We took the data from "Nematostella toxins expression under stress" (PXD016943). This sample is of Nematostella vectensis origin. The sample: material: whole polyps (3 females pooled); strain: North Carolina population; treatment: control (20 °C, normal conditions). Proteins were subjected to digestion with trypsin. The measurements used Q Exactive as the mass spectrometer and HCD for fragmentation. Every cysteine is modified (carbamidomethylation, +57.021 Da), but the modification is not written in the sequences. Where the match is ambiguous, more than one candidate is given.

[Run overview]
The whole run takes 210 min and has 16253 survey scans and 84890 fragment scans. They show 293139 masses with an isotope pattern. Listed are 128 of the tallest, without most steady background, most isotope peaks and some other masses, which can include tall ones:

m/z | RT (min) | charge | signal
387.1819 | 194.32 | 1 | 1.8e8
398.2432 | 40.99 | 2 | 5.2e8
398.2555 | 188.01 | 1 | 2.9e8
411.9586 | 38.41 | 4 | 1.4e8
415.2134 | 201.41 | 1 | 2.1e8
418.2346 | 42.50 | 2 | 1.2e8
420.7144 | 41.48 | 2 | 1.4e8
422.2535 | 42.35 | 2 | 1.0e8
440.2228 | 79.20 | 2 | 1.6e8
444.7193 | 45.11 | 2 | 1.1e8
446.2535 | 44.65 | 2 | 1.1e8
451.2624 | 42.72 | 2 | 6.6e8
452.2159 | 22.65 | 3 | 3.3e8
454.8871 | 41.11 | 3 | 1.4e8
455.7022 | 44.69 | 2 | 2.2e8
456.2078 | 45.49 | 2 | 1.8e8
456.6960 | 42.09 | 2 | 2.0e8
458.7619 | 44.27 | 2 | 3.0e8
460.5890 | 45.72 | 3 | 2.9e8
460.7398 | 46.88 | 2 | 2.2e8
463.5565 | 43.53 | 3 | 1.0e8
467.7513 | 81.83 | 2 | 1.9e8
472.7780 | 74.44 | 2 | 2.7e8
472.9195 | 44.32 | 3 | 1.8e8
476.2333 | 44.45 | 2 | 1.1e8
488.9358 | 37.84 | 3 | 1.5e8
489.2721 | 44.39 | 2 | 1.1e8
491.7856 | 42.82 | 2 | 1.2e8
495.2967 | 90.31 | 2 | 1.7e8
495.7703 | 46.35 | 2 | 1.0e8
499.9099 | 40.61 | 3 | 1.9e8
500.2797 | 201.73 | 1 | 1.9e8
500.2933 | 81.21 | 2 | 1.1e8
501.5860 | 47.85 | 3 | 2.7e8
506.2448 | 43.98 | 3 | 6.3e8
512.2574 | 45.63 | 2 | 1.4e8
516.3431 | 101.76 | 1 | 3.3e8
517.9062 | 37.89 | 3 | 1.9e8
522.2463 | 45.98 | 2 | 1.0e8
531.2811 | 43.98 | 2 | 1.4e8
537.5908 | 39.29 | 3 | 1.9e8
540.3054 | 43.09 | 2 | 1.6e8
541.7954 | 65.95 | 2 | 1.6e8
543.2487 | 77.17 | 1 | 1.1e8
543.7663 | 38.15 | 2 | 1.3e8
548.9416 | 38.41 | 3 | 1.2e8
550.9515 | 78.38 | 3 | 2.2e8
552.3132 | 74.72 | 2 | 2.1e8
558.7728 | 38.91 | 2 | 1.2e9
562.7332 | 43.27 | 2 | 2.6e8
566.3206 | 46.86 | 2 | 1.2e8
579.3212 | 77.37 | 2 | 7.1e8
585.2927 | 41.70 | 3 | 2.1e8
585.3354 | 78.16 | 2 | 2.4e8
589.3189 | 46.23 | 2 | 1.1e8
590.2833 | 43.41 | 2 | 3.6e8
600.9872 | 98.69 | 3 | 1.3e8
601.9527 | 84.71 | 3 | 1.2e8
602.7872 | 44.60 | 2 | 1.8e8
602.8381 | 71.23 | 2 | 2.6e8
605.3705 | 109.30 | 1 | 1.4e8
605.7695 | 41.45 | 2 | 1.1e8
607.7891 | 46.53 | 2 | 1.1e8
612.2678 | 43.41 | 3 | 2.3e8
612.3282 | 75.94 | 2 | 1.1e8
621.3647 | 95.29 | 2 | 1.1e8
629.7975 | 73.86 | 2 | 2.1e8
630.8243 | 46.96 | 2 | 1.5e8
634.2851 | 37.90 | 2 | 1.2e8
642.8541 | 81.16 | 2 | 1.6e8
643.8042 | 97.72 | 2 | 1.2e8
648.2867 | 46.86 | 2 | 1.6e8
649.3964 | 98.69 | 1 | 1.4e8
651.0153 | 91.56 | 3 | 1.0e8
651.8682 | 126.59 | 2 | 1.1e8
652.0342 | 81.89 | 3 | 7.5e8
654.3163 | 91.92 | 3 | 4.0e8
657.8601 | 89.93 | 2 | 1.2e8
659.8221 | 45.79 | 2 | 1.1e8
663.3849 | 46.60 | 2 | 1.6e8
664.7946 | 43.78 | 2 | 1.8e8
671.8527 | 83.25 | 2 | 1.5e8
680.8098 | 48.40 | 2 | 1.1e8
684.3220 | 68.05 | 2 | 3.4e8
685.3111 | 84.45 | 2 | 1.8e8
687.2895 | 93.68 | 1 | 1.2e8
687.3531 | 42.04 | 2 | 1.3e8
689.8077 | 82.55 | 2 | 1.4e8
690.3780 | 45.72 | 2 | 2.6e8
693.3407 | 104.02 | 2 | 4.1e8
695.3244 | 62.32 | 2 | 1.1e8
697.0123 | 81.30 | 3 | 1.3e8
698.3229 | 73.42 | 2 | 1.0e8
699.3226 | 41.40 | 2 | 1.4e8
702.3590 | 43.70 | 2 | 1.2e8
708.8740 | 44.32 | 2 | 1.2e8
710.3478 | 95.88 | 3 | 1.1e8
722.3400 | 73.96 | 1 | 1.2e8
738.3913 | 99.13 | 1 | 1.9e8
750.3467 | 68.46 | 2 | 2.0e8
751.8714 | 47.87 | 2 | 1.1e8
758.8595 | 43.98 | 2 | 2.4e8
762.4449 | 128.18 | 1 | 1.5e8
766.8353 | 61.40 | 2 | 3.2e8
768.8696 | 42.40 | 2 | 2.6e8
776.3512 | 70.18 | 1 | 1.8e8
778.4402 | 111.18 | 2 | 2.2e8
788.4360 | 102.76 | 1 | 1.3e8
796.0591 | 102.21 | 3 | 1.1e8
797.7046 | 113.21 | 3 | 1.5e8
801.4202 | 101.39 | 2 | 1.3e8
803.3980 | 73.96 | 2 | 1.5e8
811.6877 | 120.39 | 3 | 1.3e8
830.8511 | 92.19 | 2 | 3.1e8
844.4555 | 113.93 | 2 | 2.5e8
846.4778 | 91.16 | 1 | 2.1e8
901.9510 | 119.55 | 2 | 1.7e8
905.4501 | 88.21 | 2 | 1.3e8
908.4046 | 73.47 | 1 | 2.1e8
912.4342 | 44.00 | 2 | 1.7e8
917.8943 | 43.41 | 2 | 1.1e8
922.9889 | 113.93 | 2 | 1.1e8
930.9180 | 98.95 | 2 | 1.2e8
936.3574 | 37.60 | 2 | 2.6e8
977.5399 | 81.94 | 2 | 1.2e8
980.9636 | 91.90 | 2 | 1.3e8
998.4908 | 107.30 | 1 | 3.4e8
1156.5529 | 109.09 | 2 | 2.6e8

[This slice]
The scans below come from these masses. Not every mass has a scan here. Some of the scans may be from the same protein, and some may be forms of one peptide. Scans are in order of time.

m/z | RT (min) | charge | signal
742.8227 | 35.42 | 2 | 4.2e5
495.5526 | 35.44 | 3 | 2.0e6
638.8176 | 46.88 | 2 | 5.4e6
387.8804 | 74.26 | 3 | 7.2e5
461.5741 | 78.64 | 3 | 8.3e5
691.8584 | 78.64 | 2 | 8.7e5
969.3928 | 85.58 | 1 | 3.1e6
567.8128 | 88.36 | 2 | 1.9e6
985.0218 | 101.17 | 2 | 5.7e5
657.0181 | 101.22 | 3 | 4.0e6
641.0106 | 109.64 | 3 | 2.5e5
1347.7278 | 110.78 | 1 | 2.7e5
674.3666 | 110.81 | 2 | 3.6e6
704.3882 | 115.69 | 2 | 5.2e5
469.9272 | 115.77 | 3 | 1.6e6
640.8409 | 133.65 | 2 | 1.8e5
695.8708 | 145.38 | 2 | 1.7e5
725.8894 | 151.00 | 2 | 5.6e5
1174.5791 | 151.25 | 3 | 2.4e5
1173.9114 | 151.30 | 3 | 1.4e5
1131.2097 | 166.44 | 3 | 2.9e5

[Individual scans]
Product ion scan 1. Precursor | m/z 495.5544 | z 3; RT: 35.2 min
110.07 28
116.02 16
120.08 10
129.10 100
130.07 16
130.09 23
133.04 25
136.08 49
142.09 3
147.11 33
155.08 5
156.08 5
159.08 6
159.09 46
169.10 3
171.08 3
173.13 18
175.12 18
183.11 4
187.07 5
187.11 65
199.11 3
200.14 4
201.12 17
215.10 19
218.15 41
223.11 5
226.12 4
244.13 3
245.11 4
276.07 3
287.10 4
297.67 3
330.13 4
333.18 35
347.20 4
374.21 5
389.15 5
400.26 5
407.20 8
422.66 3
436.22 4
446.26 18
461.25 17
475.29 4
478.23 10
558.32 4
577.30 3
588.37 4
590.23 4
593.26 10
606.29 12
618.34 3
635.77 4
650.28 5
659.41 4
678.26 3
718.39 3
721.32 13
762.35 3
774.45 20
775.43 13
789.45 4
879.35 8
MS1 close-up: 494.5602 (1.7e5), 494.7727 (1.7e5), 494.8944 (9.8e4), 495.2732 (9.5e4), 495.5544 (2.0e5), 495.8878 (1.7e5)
Best match: KYDADGNDCIDAK, firm
Explained peaks:
110.07 28 none
116.02 16 none
120.08 10 none
129.10 100 y1-H2O
130.07 16 none
130.09 23 y1-NH3
133.04 25 immonium C(cam)
136.08 49 immonium Y
142.09 3 none
147.11 33 y1
155.08 5 none
156.08 5 none
159.08 6 none
159.09 46 none
169.10 3 none
171.08 3 none
173.13 18 none
175.12 18 none
183.11 4 none
187.07 5 none
187.11 65 none
199.11 3 none
200.14 4 y2-H2O
201.12 17 y2-NH3
215.10 19 none
218.15 41 y2
223.11 5 none
226.12 4 none
244.13 3 none
245.11 4 none
276.07 3 none
287.10 4 int(DGN)
297.67 3 none
330.13 4 none
333.18 35 y3
347.20 4 none
374.21 5 none
389.15 5 int(DCI)
400.26 5 none
407.20 8 b3
422.66 3 none
436.22 4 none
446.26 18 y4
461.25 17 none
475.29 4 none
478.23 10 b4
558.32 4 none
577.30 3 none
588.37 4 none
590.23 4 none
593.26 10 b5
606.29 12 y5
618.34 3 none
635.77 4 none
650.28 5 b6
659.41 4 none
678.26 3 none
718.39 3 none
721.32 13 y6
762.35 3 none
774.45 20 none
775.43 13 none
789.45 4 none
879.35 8 b8

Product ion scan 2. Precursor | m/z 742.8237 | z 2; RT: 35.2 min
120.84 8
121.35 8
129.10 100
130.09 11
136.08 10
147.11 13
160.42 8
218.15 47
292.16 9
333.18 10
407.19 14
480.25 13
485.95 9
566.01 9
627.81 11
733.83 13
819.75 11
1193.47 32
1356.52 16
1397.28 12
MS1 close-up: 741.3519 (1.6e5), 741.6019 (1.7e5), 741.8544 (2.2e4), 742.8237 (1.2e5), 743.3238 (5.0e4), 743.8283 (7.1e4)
Same neutral mass as scan 1, at another charge and at about the same time. The peaks in common include that scan's b3, y1, y2 and y3.
Best match: KYDADGNDCIDAK, firm
Explained peaks:
120.84 8 none
121.35 8 none
129.10 100 y1-H2O
130.09 11 y1-NH3
136.08 10 immonium Y
147.11 13 y1
160.42 8 none
218.15 47 y2
292.16 9 b2
333.18 10 y3
407.19 14 b3
480.25 13 none
485.95 9 none
566.01 9 none
627.81 11 none
733.83 13 p-H2O^2+
819.75 11 none
1193.47 32 y11
1356.52 16 y12
1397.28 12 none

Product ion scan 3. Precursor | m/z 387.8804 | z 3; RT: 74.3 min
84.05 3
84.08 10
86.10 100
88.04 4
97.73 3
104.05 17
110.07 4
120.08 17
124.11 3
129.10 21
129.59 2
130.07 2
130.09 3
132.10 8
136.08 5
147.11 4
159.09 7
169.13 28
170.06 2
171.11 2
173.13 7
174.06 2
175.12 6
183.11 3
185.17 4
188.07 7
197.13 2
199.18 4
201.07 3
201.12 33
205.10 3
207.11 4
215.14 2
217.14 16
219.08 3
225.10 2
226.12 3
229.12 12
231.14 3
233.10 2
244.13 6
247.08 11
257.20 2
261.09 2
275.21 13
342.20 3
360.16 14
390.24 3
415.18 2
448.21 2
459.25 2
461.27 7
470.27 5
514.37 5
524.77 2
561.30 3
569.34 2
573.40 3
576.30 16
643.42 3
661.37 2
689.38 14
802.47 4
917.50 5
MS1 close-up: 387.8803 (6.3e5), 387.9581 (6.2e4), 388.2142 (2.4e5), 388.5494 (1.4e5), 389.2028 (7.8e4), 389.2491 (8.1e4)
Best match: LMDLLDADKK, firm
Explained peaks:
84.05 3 none
84.08 10 immonium K-NH3
86.10 100 immonium L/I
88.04 4 immonium D
97.73 3 none
104.05 17 immonium M
110.07 4 none
120.08 17 none
124.11 3 none
129.10 21 y1-H2O
129.59 2 y2-NH3^2+
130.07 2 none
130.09 3 y1-NH3
132.10 8 none
136.08 5 none
147.11 4 y1
159.09 7 none
169.13 28 none
170.06 2 none
171.11 2 none
173.13 7 none
174.06 2 none
175.12 6 none
183.11 3 none
185.17 4 none
188.07 7 none
197.13 2 none
199.18 4 none
201.07 3 none
201.12 33 int(DL-CO)
205.10 3 none
207.11 4 none
215.14 2 none
217.14 16 a2
219.08 3 int(MD-CO)
225.10 2 none
226.12 3 none
229.12 12 int(DL)
231.14 3 y4^2+
233.10 2 none
244.13 6 int(DK)
247.08 11 int(MD)
257.20 2 y2-H2O
261.09 2 none
275.21 13 y2
342.20 3 int(DLL)
360.16 14 b3
390.24 3 y3
415.18 2 int(LDAD)
448.21 2 none
459.25 2 y8^2+
461.27 7 y4
470.27 5 none
514.37 5 none
524.77 2 y9^2+
561.30 3 none
569.34 2 none
573.40 3 none
576.30 16 y5
643.42 3 none
661.37 2 none
689.38 14 y6
802.47 4 y7
917.50 5 y8

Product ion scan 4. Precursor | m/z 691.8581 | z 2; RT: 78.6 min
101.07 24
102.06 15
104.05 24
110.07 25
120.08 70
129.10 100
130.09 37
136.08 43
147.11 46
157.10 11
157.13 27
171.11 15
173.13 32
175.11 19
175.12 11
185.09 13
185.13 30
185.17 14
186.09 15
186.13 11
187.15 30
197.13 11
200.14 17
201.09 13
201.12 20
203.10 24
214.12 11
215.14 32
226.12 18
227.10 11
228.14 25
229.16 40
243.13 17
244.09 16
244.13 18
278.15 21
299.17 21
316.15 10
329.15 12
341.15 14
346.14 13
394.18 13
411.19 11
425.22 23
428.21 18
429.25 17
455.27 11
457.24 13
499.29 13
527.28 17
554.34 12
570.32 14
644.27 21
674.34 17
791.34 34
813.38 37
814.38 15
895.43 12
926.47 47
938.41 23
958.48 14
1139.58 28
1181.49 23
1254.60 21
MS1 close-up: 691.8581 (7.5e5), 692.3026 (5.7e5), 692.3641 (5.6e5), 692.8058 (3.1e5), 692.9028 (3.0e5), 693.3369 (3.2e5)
Best match: KDNVISSVDFMK, firm
Explained peaks:
101.07 24 none
102.06 15 none
104.05 24 immonium M
110.07 25 none
120.08 70 immonium F
129.10 100 y1-H2O
130.09 37 y1-NH3
136.08 43 none
147.11 46 y1
157.10 11 none
157.13 27 none
171.11 15 none
173.13 32 none
175.11 19 none
175.12 11 none
185.09 13 none
185.13 30 none
185.17 14 none
186.09 15 none
186.13 11 none
187.15 30 none
197.13 11 none
200.14 17 none
201.09 13 none
201.12 20 none
203.10 24 none
214.12 11 none
215.14 32 none
226.12 18 b2-H2O
227.10 11 b2-NH3
228.14 25 none
229.16 40 none
243.13 17 none
244.09 16 none
244.13 18 b2
278.15 21 y2
299.17 21 none
316.15 10 none
329.15 12 int(DNV)
341.15 14 b3-NH3
346.14 13 none
394.18 13 none
411.19 11 none
425.22 23 y3
428.21 18 none
429.25 17 a4
455.27 11 none
457.24 13 b4
499.29 13 none
527.28 17 none
554.34 12 none
570.32 14 b5
644.27 21 none
674.34 17 none
791.34 34 none
813.38 37 y7
814.38 15 none
895.43 12 none
926.47 47 y8
938.41 23 none
958.48 14 b9
1139.58 28 y10
1181.49 23 none
1254.60 21 y11

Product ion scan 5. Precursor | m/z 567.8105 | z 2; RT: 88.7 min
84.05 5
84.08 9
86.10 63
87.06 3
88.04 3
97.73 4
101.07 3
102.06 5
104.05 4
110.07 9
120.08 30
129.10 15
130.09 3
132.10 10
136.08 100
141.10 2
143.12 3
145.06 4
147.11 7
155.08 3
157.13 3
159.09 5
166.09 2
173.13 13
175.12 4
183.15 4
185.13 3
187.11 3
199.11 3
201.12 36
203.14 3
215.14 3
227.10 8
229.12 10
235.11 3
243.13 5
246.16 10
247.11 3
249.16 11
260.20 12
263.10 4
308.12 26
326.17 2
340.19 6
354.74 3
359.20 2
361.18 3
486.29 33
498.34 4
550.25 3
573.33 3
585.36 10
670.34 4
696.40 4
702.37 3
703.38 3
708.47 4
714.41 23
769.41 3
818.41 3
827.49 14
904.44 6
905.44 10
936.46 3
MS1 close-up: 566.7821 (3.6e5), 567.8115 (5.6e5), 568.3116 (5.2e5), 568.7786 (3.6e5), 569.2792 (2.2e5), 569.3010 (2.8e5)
Best match: SGYIEVPELK, firm
Explained peaks:
84.05 5 immonium E-H2O
84.08 9 immonium K-NH3
86.10 63 immonium L/I
87.06 3 none
88.04 3 none
97.73 4 none
101.07 3 none
102.06 5 immonium E
104.05 4 none
110.07 9 none
120.08 30 none
129.10 15 y1-H2O
130.09 3 y1-NH3
132.10 10 none
136.08 100 immonium Y
141.10 2 none
143.12 3 none
145.06 4 b2
147.11 7 y1
155.08 3 none
157.13 3 none
159.09 5 none
166.09 2 none
173.13 13 none
175.12 4 none
183.15 4 none
185.13 3 none
187.11 3 none
199.11 3 int(PE-CO)
201.12 36 int(EV-CO)
203.14 3 none
215.14 3 int(IE-CO)
227.10 8 int(PE)
229.12 10 int(EV)
235.11 3 none
243.13 5 int(IE)
246.16 10 none
247.11 3 none
249.16 11 none
260.20 12 y2
263.10 4 none
308.12 26 b3
326.17 2 int(EVP)
340.19 6 int(PEL)
354.74 3 none
359.20 2 none
361.18 3 none
486.29 33 y4
498.34 4 none
550.25 3 b5
573.33 3 none
585.36 10 y5
670.34 4 none
696.40 4 y6-H2O
702.37 3 none
703.38 3 none
708.47 4 none
714.41 23 y6
769.41 3 none
818.41 3 none
827.49 14 y7
904.44 6 none
905.44 10 none
936.46 3 none

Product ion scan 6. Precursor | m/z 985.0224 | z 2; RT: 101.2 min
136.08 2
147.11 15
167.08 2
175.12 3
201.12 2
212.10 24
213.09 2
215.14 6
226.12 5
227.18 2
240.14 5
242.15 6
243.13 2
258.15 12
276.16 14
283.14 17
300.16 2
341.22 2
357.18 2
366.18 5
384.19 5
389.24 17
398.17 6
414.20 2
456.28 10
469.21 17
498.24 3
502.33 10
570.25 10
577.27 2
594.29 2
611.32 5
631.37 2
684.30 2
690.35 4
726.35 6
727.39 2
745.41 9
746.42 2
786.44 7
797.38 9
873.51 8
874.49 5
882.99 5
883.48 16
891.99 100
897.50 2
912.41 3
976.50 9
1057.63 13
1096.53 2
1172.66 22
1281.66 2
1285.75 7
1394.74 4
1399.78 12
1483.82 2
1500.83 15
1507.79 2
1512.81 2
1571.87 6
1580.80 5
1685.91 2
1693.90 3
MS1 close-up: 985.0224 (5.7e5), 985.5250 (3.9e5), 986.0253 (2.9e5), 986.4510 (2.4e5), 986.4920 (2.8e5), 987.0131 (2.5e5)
Best match: ADPNATNLDALKNEILEK, firm
Explained peaks:
136.08 2 none
147.11 15 y1
167.08 2 none
175.12 3 none
201.12 2 none
212.10 24 int(PN)
213.09 2 int(DP)
215.14 6 int(EI-CO)
226.12 5 none
227.18 2 int(IL)
240.14 5 none
242.15 6 none
243.13 2 int(EI)
258.15 12 y2-H2O
276.16 14 y2
283.14 17 int(PNA)
300.16 2 none
341.22 2 none
357.18 2 int(NEI)
366.18 5 none
384.19 5 int(PNAT)
389.24 17 y3
398.17 6 b4
414.20 2 int(NLDA)
456.28 10 none
469.21 17 b5
498.24 3 int(PNATN)
502.33 10 y4
570.25 10 b6
577.27 2 none
594.29 2 none
611.32 5 int(PNATNL)
631.37 2 y5
684.30 2 b7
690.35 4 none
726.35 6 none
727.39 2 none
745.41 9 y6
746.42 2 none
786.44 7 y14^2+
797.38 9 b8
873.51 8 y7
874.49 5 none
882.99 5 y16-H2O^2+
883.48 16 y16-NH3^2+
891.99 100 y16^2+
897.50 2 none
912.41 3 b9
976.50 9 p-NH3^2+
1057.63 13 y9
1096.53 2 b11
1172.66 22 y10
1281.66 2 none
1285.75 7 y11
1394.74 4 none
1399.78 12 y12
1483.82 2 y13-NH3
1500.83 15 y13
1507.79 2 none
1512.81 2 none
1571.87 6 y14
1580.80 5 b15
1685.91 2 y15
1693.90 3 none

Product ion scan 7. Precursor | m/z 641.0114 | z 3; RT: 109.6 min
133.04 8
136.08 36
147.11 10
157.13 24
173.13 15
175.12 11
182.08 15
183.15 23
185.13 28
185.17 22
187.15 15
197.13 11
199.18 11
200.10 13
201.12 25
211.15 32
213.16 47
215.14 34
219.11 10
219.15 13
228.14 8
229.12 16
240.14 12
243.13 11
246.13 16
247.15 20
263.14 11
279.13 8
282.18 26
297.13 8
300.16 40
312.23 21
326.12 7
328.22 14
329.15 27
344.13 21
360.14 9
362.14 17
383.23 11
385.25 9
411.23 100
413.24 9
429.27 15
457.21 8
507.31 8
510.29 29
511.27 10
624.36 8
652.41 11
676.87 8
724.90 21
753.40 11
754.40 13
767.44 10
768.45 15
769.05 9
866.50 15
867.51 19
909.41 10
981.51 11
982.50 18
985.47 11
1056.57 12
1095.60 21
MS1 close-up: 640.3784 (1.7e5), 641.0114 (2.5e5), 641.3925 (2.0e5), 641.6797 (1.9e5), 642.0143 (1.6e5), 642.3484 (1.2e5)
Best match: AQCLPLEENFLVGFRK, tentative
Explained peaks:
133.04 8 immonium C(cam)
136.08 36 none
147.11 10 y1
157.13 24 none
173.13 15 none
175.12 11 none
182.08 15 none
183.15 23 none
185.13 28 none
185.17 22 none
187.15 15 none
197.13 11 none
199.18 11 none
200.10 13 b2
201.12 25 none
211.15 32 none
213.16 47 none
215.14 34 none
219.11 10 none
219.15 13 none
228.14 8 none
229.12 16 none
240.14 12 none
243.13 11 none
246.13 16 none
247.15 20 none
263.14 11 none
279.13 8 none
282.18 26 none
297.13 8 none
300.16 40 none
312.23 21 none
326.12 7 none
328.22 14 none
329.15 27 none
344.13 21 none
360.14 9 b3
362.14 17 none
383.23 11 none
385.25 9 none
411.23 100 none
413.24 9 none
429.27 15 none
457.21 8 none
507.31 8 y4
510.29 29 none
511.27 10 none
624.36 8 none
652.41 11 none
676.87 8 none
724.90 21 y12^2+
753.40 11 none
754.40 13 none
767.44 10 none
768.45 15 none
769.05 9 none
866.50 15 none
867.51 19 none
909.41 10 none
981.51 11 none
982.50 18 none
985.47 11 none
1056.57 12 none
1095.60 21 none

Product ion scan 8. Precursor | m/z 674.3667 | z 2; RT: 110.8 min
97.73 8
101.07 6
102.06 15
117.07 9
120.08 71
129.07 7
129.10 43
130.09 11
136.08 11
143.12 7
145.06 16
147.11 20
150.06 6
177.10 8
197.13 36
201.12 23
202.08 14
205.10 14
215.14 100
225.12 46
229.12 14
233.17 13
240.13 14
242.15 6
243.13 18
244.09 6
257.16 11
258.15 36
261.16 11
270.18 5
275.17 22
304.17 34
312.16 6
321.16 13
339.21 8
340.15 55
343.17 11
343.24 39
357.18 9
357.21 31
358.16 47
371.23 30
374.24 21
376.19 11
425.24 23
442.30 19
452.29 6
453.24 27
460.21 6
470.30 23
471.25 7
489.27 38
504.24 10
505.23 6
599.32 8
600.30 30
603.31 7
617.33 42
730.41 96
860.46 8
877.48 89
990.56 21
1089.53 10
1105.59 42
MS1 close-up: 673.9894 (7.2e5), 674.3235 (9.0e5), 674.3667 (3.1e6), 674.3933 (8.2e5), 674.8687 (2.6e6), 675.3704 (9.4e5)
Best match: ELDLFLQDVQK, firm
Explained peaks:
97.73 8 none
101.07 6 immonium Q
102.06 15 a1
117.07 9 none
120.08 71 immonium F
129.07 7 none
129.10 43 y1-H2O
130.09 11 y1-NH3
136.08 11 none
143.12 7 none
145.06 16 none
147.11 20 y1
150.06 6 none
177.10 8 none
197.13 36 none
201.12 23 int(LD-CO)
202.08 14 none
205.10 14 none
215.14 100 a2
225.12 46 b2-H2O
229.12 14 int(LD)
233.17 13 int(LF-CO)
240.13 14 none
242.15 6 int(LQ)
243.13 18 b2
244.09 6 int(QD)
257.16 11 y2-H2O
258.15 36 y2-NH3
261.16 11 int(LF)
270.18 5 none
275.17 22 y2
304.17 34 none
312.16 6 none
321.16 13 none
339.21 8 none
340.15 55 b3-H2O
343.17 11 none
343.24 39 none
357.18 9 int(LQD)
357.21 31 y3-NH3
358.16 47 b3
371.23 30 none
374.24 21 y3
376.19 11 int(DLF)
425.24 23 none
442.30 19 none
452.29 6 none
453.24 27 b4-H2O
460.21 6 none
470.30 23 none
471.25 7 b4
489.27 38 y4
504.24 10 int(FLQD)
505.23 6 none
599.32 8 y5-H2O
600.30 30 b5-H2O
603.31 7 none
617.33 42 y5
730.41 96 y6
860.46 8 y7-NH3
877.48 89 y7
990.56 21 y8
1089.53 10 none
1105.59 42 y9

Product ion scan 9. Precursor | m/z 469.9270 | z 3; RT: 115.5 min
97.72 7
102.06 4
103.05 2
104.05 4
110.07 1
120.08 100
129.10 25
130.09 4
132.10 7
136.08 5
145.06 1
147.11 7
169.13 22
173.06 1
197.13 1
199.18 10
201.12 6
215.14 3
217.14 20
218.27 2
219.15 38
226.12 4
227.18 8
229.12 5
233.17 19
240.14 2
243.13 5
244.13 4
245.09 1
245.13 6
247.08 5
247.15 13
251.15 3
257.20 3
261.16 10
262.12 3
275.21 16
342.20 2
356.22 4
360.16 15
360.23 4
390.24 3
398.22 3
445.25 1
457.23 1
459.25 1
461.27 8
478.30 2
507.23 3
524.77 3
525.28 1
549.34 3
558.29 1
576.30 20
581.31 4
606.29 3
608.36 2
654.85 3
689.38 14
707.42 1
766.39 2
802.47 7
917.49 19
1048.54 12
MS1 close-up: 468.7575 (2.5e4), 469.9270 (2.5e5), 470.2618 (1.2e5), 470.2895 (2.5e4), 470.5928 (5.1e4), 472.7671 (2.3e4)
Against scan 3, the neutral mass is about 246.14 Da heavier. Recurring here: scan 3's y3, y4, y5, y6, y7, y8, y8^2+ and y9^2+. Moved by the same mass: scan 3's b3 to 606.29 (b5 here).
Best match: VFLMDLLDADKK, firm
Explained peaks:
97.72 7 none
102.06 4 none
103.05 2 none
104.05 4 immonium M
110.07 1 none
120.08 100 immonium F
129.10 25 y1-H2O
130.09 4 y1-NH3
132.10 7 none
136.08 5 none
145.06 1 none
147.11 7 y1
169.13 22 none
173.06 1 none
197.13 1 none
199.18 10 int(LL-CO)
201.12 6 int(DL-CO)
215.14 3 none
217.14 20 int(LM-CO)
218.27 2 none
219.15 38 a2
226.12 4 none
227.18 8 int(LL)
229.12 5 int(DL)
233.17 19 int(FL-CO)
240.14 2 none
243.13 5 none
244.13 4 int(DK)
245.09 1 none
245.13 6 int(LM)
247.08 5 int(MD)
247.15 13 b2
251.15 3 none
257.20 3 y2-H2O
261.16 10 int(FL)
262.12 3 none
275.21 16 y2
342.20 2 int(DLL)
356.22 4 none
360.16 15 int(LMD)
360.23 4 b3
390.24 3 y3
398.22 3 none
445.25 1 none
457.23 1 int(DLLD)
459.25 1 y8^2+
461.27 8 y4
478.30 2 none
507.23 3 int(FLMD)
524.77 3 y9^2+
525.28 1 none
549.34 3 none
558.29 1 y5-H2O
576.30 20 y5
581.31 4 y10^2+
606.29 3 b5
608.36 2 none
654.85 3 y11^2+
689.38 14 y6
707.42 1 none
766.39 2 none
802.47 7 y7
917.49 19 y8
1048.54 12 y9

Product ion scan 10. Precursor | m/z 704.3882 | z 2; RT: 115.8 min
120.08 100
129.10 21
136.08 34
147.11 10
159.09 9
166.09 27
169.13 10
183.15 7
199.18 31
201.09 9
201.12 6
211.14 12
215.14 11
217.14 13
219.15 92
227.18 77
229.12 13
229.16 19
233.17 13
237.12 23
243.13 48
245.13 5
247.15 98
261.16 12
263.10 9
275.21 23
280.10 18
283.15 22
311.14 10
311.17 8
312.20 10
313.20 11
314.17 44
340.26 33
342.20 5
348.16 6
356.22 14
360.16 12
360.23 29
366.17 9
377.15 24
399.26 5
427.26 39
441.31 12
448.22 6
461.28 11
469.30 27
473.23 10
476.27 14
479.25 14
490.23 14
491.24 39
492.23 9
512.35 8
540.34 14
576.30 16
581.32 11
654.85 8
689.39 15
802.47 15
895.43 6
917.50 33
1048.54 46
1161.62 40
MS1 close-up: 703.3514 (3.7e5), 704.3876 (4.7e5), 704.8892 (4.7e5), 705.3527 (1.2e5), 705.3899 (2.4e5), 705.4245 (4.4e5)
The same neutral mass as scan 9, at another charge and at about the same time. The peaks in common include scan 9's y2, y5, y6, y7, y8, y9, y10^2+ and y11^2+.
Best match: VFLMDLLDADKK, firm
Explained peaks:
120.08 100 immonium F
129.10 21 y1-H2O
136.08 34 none
147.11 10 y1
159.09 9 none
166.09 27 none
169.13 10 none
183.15 7 none
199.18 31 none
201.09 9 none
201.12 6 none
211.14 12 none
215.14 11 none
217.14 13 none
219.15 92 a2
227.18 77 none
229.12 13 none
229.16 19 none
233.17 13 none
237.12 23 none
243.13 48 none
245.13 5 none
247.15 98 b2
261.16 12 none
263.10 9 none
275.21 23 y2
280.10 18 none
283.15 22 none
311.14 10 none
311.17 8 none
312.20 10 none
313.20 11 none
314.17 44 none
340.26 33 none
342.20 5 int(DLL)
348.16 6 none
356.22 14 none
360.16 12 int(LMD)
360.23 29 b3
366.17 9 none
377.15 24 none
399.26 5 none
427.26 39 none
441.31 12 none
448.22 6 none
461.28 11 none
469.30 27 none
473.23 10 none
476.27 14 none
479.25 14 none
490.23 14 none
491.24 39 none
492.23 9 none
512.35 8 none
540.34 14 none
576.30 16 y5
581.32 11 y10^2+
654.85 8 y11^2+
689.39 15 y6
802.47 15 y7
895.43 6 none
917.50 33 y8
1048.54 46 y9
1161.62 40 y10

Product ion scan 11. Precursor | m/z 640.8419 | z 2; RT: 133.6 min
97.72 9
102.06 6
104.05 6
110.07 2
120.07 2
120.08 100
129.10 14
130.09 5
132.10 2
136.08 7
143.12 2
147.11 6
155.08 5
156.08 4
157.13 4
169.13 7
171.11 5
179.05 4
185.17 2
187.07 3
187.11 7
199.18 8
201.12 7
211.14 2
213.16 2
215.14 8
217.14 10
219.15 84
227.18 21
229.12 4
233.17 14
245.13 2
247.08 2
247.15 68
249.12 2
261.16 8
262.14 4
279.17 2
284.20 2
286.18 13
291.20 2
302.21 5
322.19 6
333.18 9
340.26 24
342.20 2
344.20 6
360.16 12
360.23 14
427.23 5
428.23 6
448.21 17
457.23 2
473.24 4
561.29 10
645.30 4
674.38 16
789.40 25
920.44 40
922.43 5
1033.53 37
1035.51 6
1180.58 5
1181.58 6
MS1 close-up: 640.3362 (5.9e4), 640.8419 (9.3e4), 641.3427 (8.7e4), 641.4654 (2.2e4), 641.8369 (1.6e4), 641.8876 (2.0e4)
Best match: VFLMDLLDADK via the M+1 peak, firm
Explained peaks:
97.72 9 none
102.06 6 none
104.05 6 immonium M
110.07 2 none
120.07 2 none
120.08 100 immonium F
129.10 14 y1-H2O
130.09 5 y1-NH3
132.10 2 none
136.08 7 none
143.12 2 none
147.11 6 y1
155.08 5 none
156.08 4 none
157.13 4 none
169.13 7 none
171.11 5 none
179.05 4 none
185.17 2 none
187.07 3 int(DA)
187.11 7 none
199.18 8 int(LL-CO)
201.12 7 int(DL-CO)
211.14 2 none
213.16 2 none
215.14 8 none
217.14 10 int(LM-CO)
219.15 84 a2
227.18 21 int(LL)
229.12 4 int(DL)
233.17 14 int(FL-CO)
245.13 2 int(LM)
247.08 2 int(MD)
247.15 68 b2
249.12 2 none
261.16 8 int(FL)
262.14 4 y2
279.17 2 none
284.20 2 none
286.18 13 none
291.20 2 none
302.21 5 none
322.19 6 none
333.18 9 y3
340.26 24 none
342.20 2 int(DLL)
344.20 6 none
360.16 12 int(LMD)
360.23 14 b3
427.23 5 none
428.23 6 none
448.21 17 y4
457.23 2 int(DLLD)
473.24 4 int(LMDL)
561.29 10 y5
645.30 4 none
674.38 16 y6
789.40 25 y7
920.44 40 y8
922.43 5 none
1033.53 37 y9
1035.51 6 none
1180.58 5 none
1181.58 6 none

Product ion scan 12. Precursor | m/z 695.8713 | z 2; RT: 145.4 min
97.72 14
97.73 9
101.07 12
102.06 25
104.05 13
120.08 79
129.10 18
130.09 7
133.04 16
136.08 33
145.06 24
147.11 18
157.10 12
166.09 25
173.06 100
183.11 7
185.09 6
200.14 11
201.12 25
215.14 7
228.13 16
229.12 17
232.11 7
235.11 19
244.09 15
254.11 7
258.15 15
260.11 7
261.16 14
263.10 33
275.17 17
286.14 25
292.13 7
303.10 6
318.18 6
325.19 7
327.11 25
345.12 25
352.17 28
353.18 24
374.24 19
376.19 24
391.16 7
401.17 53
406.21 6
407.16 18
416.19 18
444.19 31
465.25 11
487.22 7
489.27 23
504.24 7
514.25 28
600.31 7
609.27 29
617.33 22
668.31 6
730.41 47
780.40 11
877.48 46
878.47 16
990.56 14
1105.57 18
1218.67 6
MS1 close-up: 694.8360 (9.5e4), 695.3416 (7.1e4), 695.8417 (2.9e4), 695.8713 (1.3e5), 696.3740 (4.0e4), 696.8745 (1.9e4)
Compared with scan 8, this peptide measures about 43.01 Da heavier. Recurring here: scan 8's y1, y2, y3, y4, y5, y6, y7 and y8. Moved by the same mass: scan 8's b2 to 286.14, b3 to 401.17, b4 to 514.25.
Best match: (+43.01)-ELDLFLQDVQK, good
Explained peaks:
97.72 14 none
97.73 9 none
101.07 12 immonium Q
102.06 25 immonium E
104.05 13 none
120.08 79 immonium F
129.10 18 y1-H2O
130.09 7 y1-NH3
133.04 16 none
136.08 33 none
145.06 24 a1
147.11 18 y1
157.10 12 none
166.09 25 none
173.06 100 b1
183.11 7 none
185.09 6 none
200.14 11 int(VQ-CO)
201.12 25 int(LD-CO)
215.14 7 none
228.13 16 int(VQ)
229.12 17 int(LD)
232.11 7 none
235.11 19 none
244.09 15 int(QD)
254.11 7 none
258.15 15 a2
260.11 7 none
261.16 14 int(LF)
263.10 33 none
275.17 17 y2
286.14 25 b2
292.13 7 none
303.10 6 none
318.18 6 none
325.19 7 none
327.11 25 none
345.12 25 none
352.17 28 none
353.18 24 none
374.24 19 y3
376.19 24 int(DLF)
391.16 7 none
401.17 53 b3
406.21 6 none
407.16 18 none
416.19 18 none
444.19 31 none
465.25 11 none
487.22 7 none
489.27 23 y4
504.24 7 int(FLQD)
514.25 28 b4
600.31 7 y5-NH3
609.27 29 none
617.33 22 y5
668.31 6 none
730.41 47 y6
780.40 11 none
877.48 46 y7
878.47 16 none
990.56 14 y8
1105.57 18 none
1218.67 6 y10

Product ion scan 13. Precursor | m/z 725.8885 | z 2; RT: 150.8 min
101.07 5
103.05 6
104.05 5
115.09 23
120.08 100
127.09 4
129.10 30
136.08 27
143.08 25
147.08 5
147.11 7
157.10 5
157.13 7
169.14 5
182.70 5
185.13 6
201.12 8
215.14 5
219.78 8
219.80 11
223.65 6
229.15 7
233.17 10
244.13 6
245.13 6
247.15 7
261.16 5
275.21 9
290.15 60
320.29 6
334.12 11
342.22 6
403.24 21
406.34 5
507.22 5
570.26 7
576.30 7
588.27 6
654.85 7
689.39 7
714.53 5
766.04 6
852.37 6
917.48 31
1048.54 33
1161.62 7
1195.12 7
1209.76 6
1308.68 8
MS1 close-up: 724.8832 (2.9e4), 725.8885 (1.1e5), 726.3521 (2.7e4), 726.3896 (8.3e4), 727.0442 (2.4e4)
Against scan 10, this peptide measures about 43.00 Da heavier. Shared peaks include that scan's y1, y2, y5, y6, y9, y10 and y11^2+. Moved by the same mass: scan 10's b2 to 290.15, b3 to 403.24.
Best match: (+43.01)-VFLMDLLDADKK, good
Explained peaks:
101.07 5 none
103.05 6 none
104.05 5 immonium M
115.09 23 a1
120.08 100 immonium F
127.09 4 none
129.10 30 y1-H2O
136.08 27 none
143.08 25 b1
147.08 5 none
147.11 7 y1
157.10 5 none
157.13 7 none
169.14 5 none
182.70 5 none
185.13 6 none
201.12 8 none
215.14 5 none
219.78 8 none
219.80 11 none
223.65 6 none
229.15 7 none
233.17 10 int(FL-CO)
244.13 6 int(DK)
245.13 6 none
247.15 7 none
261.16 5 int(FL)
275.21 9 y2
290.15 60 b2
320.29 6 none
334.12 11 none
342.22 6 none
403.24 21 b3
406.34 5 none
507.22 5 none
570.26 7 none
576.30 7 y5
588.27 6 none
654.85 7 y11^2+
689.39 7 y6
714.53 5 none
766.04 6 none
852.37 6 none
917.48 31 none
1048.54 33 y9
1161.62 7 y10
1195.12 7 none
1209.76 6 none
1308.68 8 y11

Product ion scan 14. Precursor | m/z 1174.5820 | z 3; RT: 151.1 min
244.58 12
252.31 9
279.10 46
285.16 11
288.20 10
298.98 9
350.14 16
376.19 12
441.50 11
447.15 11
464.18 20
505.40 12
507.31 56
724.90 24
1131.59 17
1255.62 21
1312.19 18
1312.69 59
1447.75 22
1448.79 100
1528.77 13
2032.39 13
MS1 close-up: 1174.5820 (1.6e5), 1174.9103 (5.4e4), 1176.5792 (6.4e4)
Best match: YDANYDGVIQMSELAQCLPLEENFLVGFRK via the M+2 peak, tentative / YDANYDGVIQ(+0.98)MSELAQCLPLEENFLVGFRK via the M+1 peak, speculative / YDANYDGVIQMSELAQ(+0.98)CLPLEENFLVGFRK via the M+1 peak, speculative
A deamidated peptide is hard to tell from a heavier isotope of the unmodified one.
Explained peaks, assuming the first:
244.58 12 none
252.31 9 none
279.10 46 b2
285.16 11 none
288.20 10 none
298.98 9 none
350.14 16 b3
376.19 12 none
441.50 11 none
447.15 11 b4-NH3
464.18 20 b4
505.40 12 none
507.31 56 y4
724.90 24 y12^2+
1131.59 17 none
1255.62 21 none
1312.19 18 none
1312.69 59 none
1447.75 22 none
1448.79 100 y12
1528.77 13 y26^2+
2032.39 13 none

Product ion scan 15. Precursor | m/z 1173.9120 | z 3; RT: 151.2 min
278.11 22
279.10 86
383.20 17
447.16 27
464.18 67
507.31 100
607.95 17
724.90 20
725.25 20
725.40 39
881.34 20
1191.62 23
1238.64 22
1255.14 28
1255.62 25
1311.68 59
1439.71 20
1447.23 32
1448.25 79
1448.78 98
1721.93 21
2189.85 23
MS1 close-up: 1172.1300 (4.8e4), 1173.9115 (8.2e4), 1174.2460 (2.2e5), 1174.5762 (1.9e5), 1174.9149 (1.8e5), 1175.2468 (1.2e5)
Best match: YDANYDGVIQMSELAQCLPLEENFLVGFRK, good
Explained peaks:
278.11 22 int(NY)
279.10 86 b2
383.20 17 none
447.16 27 b4-NH3
464.18 67 b4
507.31 100 y4
607.95 17 none
724.90 20 y12^2+
725.25 20 b6-NH3
725.40 39 none
881.34 20 b8-NH3
1191.62 23 none
1238.64 22 y10
1255.14 28 y21^2+
1255.62 25 none
1311.68 59 y22^2+
1439.71 20 none
1447.23 32 y25^2+
1448.25 79 none
1448.78 98 y12
1721.93 21 y14
2189.85 23 none

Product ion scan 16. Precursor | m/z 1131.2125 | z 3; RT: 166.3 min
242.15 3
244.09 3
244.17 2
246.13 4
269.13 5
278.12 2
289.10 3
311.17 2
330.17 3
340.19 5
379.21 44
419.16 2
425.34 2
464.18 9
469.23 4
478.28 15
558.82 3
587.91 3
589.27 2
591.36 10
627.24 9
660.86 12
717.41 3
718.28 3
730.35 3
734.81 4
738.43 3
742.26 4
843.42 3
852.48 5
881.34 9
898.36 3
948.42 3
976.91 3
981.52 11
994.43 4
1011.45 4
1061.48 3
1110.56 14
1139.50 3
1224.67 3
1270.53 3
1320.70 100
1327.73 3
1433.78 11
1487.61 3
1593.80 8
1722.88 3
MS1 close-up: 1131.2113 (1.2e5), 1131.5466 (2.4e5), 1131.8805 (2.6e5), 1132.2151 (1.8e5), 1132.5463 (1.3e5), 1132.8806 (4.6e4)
Relative to scan 15, this peptide measures about 128.10 Da lighter. Shared peaks include that scan's b4. Shifted by that mass, divided by the ion's charge: that scan's y4 to 379.21 (y3 here), y10 to 1110.56 (y9 here), y12 to 1320.70 (y11 here), y12^2+ to 660.86 (y11^2+ here), y14 to 1593.80 (y13 here).
Best match: YDANYDGVIQMSELAQCLPLEENFLVGFR, firm
Explained peaks:
242.15 3 int(IQ)
244.09 3 int(EN)
244.17 2 none
246.13 4 none
269.13 5 none
278.12 2 none
289.10 3 int(QC)
311.17 2 none
330.17 3 int(SEL)
340.19 5 int(PLE)
379.21 44 y3
419.16 2 none
425.34 2 none
464.18 9 b4
469.23 4 int(PLEE)
478.28 15 y4
558.82 3 none
587.91 3 none
589.27 2 none
591.36 10 y5
627.24 9 b5
660.86 12 y11^2+
717.41 3 none
718.28 3 none
730.35 3 none
734.81 4 none
738.43 3 y6
742.26 4 b6
843.42 3 none
852.48 5 y7
881.34 9 b8-NH3
898.36 3 b8
948.42 3 none
976.91 3 none
981.52 11 y8
994.43 4 b9-NH3
1011.45 4 b9
1061.48 3 none
1110.56 14 y9
1139.50 3 b10
1224.67 3 none
1270.53 3 b11
1320.70 100 y11
1327.73 3 none
1433.78 11 y12
1487.61 3 none
1593.80 8 y13
1722.88 3 none

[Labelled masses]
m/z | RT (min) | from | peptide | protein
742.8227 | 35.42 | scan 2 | KYDADGNDCIDAK | EF-hand domain-containing protein (A7RRJ5)
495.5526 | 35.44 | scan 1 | KYDADGNDCIDAK | EF-hand domain-containing protein (A7RRJ5)
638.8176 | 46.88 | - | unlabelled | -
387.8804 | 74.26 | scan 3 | LMDLLDADKK | EF-hand domain-containing protein (A7RRJ5)
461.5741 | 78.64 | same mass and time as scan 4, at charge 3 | KDNVISSVDFMK | EF-hand domain-containing protein (A7RRJ5)
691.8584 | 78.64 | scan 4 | KDNVISSVDFMK | EF-hand domain-containing protein (A7RRJ5)
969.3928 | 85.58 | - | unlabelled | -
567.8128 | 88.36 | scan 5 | SGYIEVPELK | EF-hand domain-containing protein (A7RRJ5)
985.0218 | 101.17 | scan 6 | ADPNATNLDALKNEILEK | EF-hand domain-containing protein (A7RRJ5)
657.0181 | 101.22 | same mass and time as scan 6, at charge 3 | ADPNATNLDALKNEILEK | EF-hand domain-containing protein (A7RRJ5)
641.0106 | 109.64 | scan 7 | AQCLPLEENFLVGFRK (uncertain) | EF-hand domain-containing protein (A7RRJ5), if the peptide is right
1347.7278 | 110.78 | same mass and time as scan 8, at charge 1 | ELDLFLQDVQK | EF-hand domain-containing protein (A7RRJ5)
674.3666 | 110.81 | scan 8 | ELDLFLQDVQK | EF-hand domain-containing protein (A7RRJ5)
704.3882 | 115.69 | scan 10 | VFLMDLLDADKK | EF-hand domain-containing protein (A7RRJ5)
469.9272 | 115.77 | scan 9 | VFLMDLLDADKK | EF-hand domain-containing protein (A7RRJ5)
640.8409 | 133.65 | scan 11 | VFLMDLLDADK via the M+1 peak | EF-hand domain-containing protein (A7RRJ5)
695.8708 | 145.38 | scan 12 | (+43.01)-ELDLFLQDVQK | EF-hand domain-containing protein (A7RRJ5)
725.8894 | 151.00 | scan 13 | (+43.01)-VFLMDLLDADKK | EF-hand domain-containing protein (A7RRJ5)
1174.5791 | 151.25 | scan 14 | YDANYDGVIQMSELAQCLPLEENFLVGFRK via the M+2 peak (only a guess) | EF-hand domain-containing protein (A7RRJ5), if the peptide is right
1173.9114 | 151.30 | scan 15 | YDANYDGVIQMSELAQCLPLEENFLVGFRK | EF-hand domain-containing protein (A7RRJ5)
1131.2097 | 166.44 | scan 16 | YDANYDGVIQMSELAQCLPLEENFLVGFR | EF-hand domain-containing protein (A7RRJ5)

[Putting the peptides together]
- Scans 1, 2, 3, 4, 5, 6, 8, 9, 10, 11, 12, 13, 15 and 16: 10 peptides of EF-hand domain-containing protein (NEMVEDRAFT_v1g236565, A7RRJ5). These scans cover residues 33-115 and 125-146 of its 187 residues. Scans 7 and 14 may belong here too.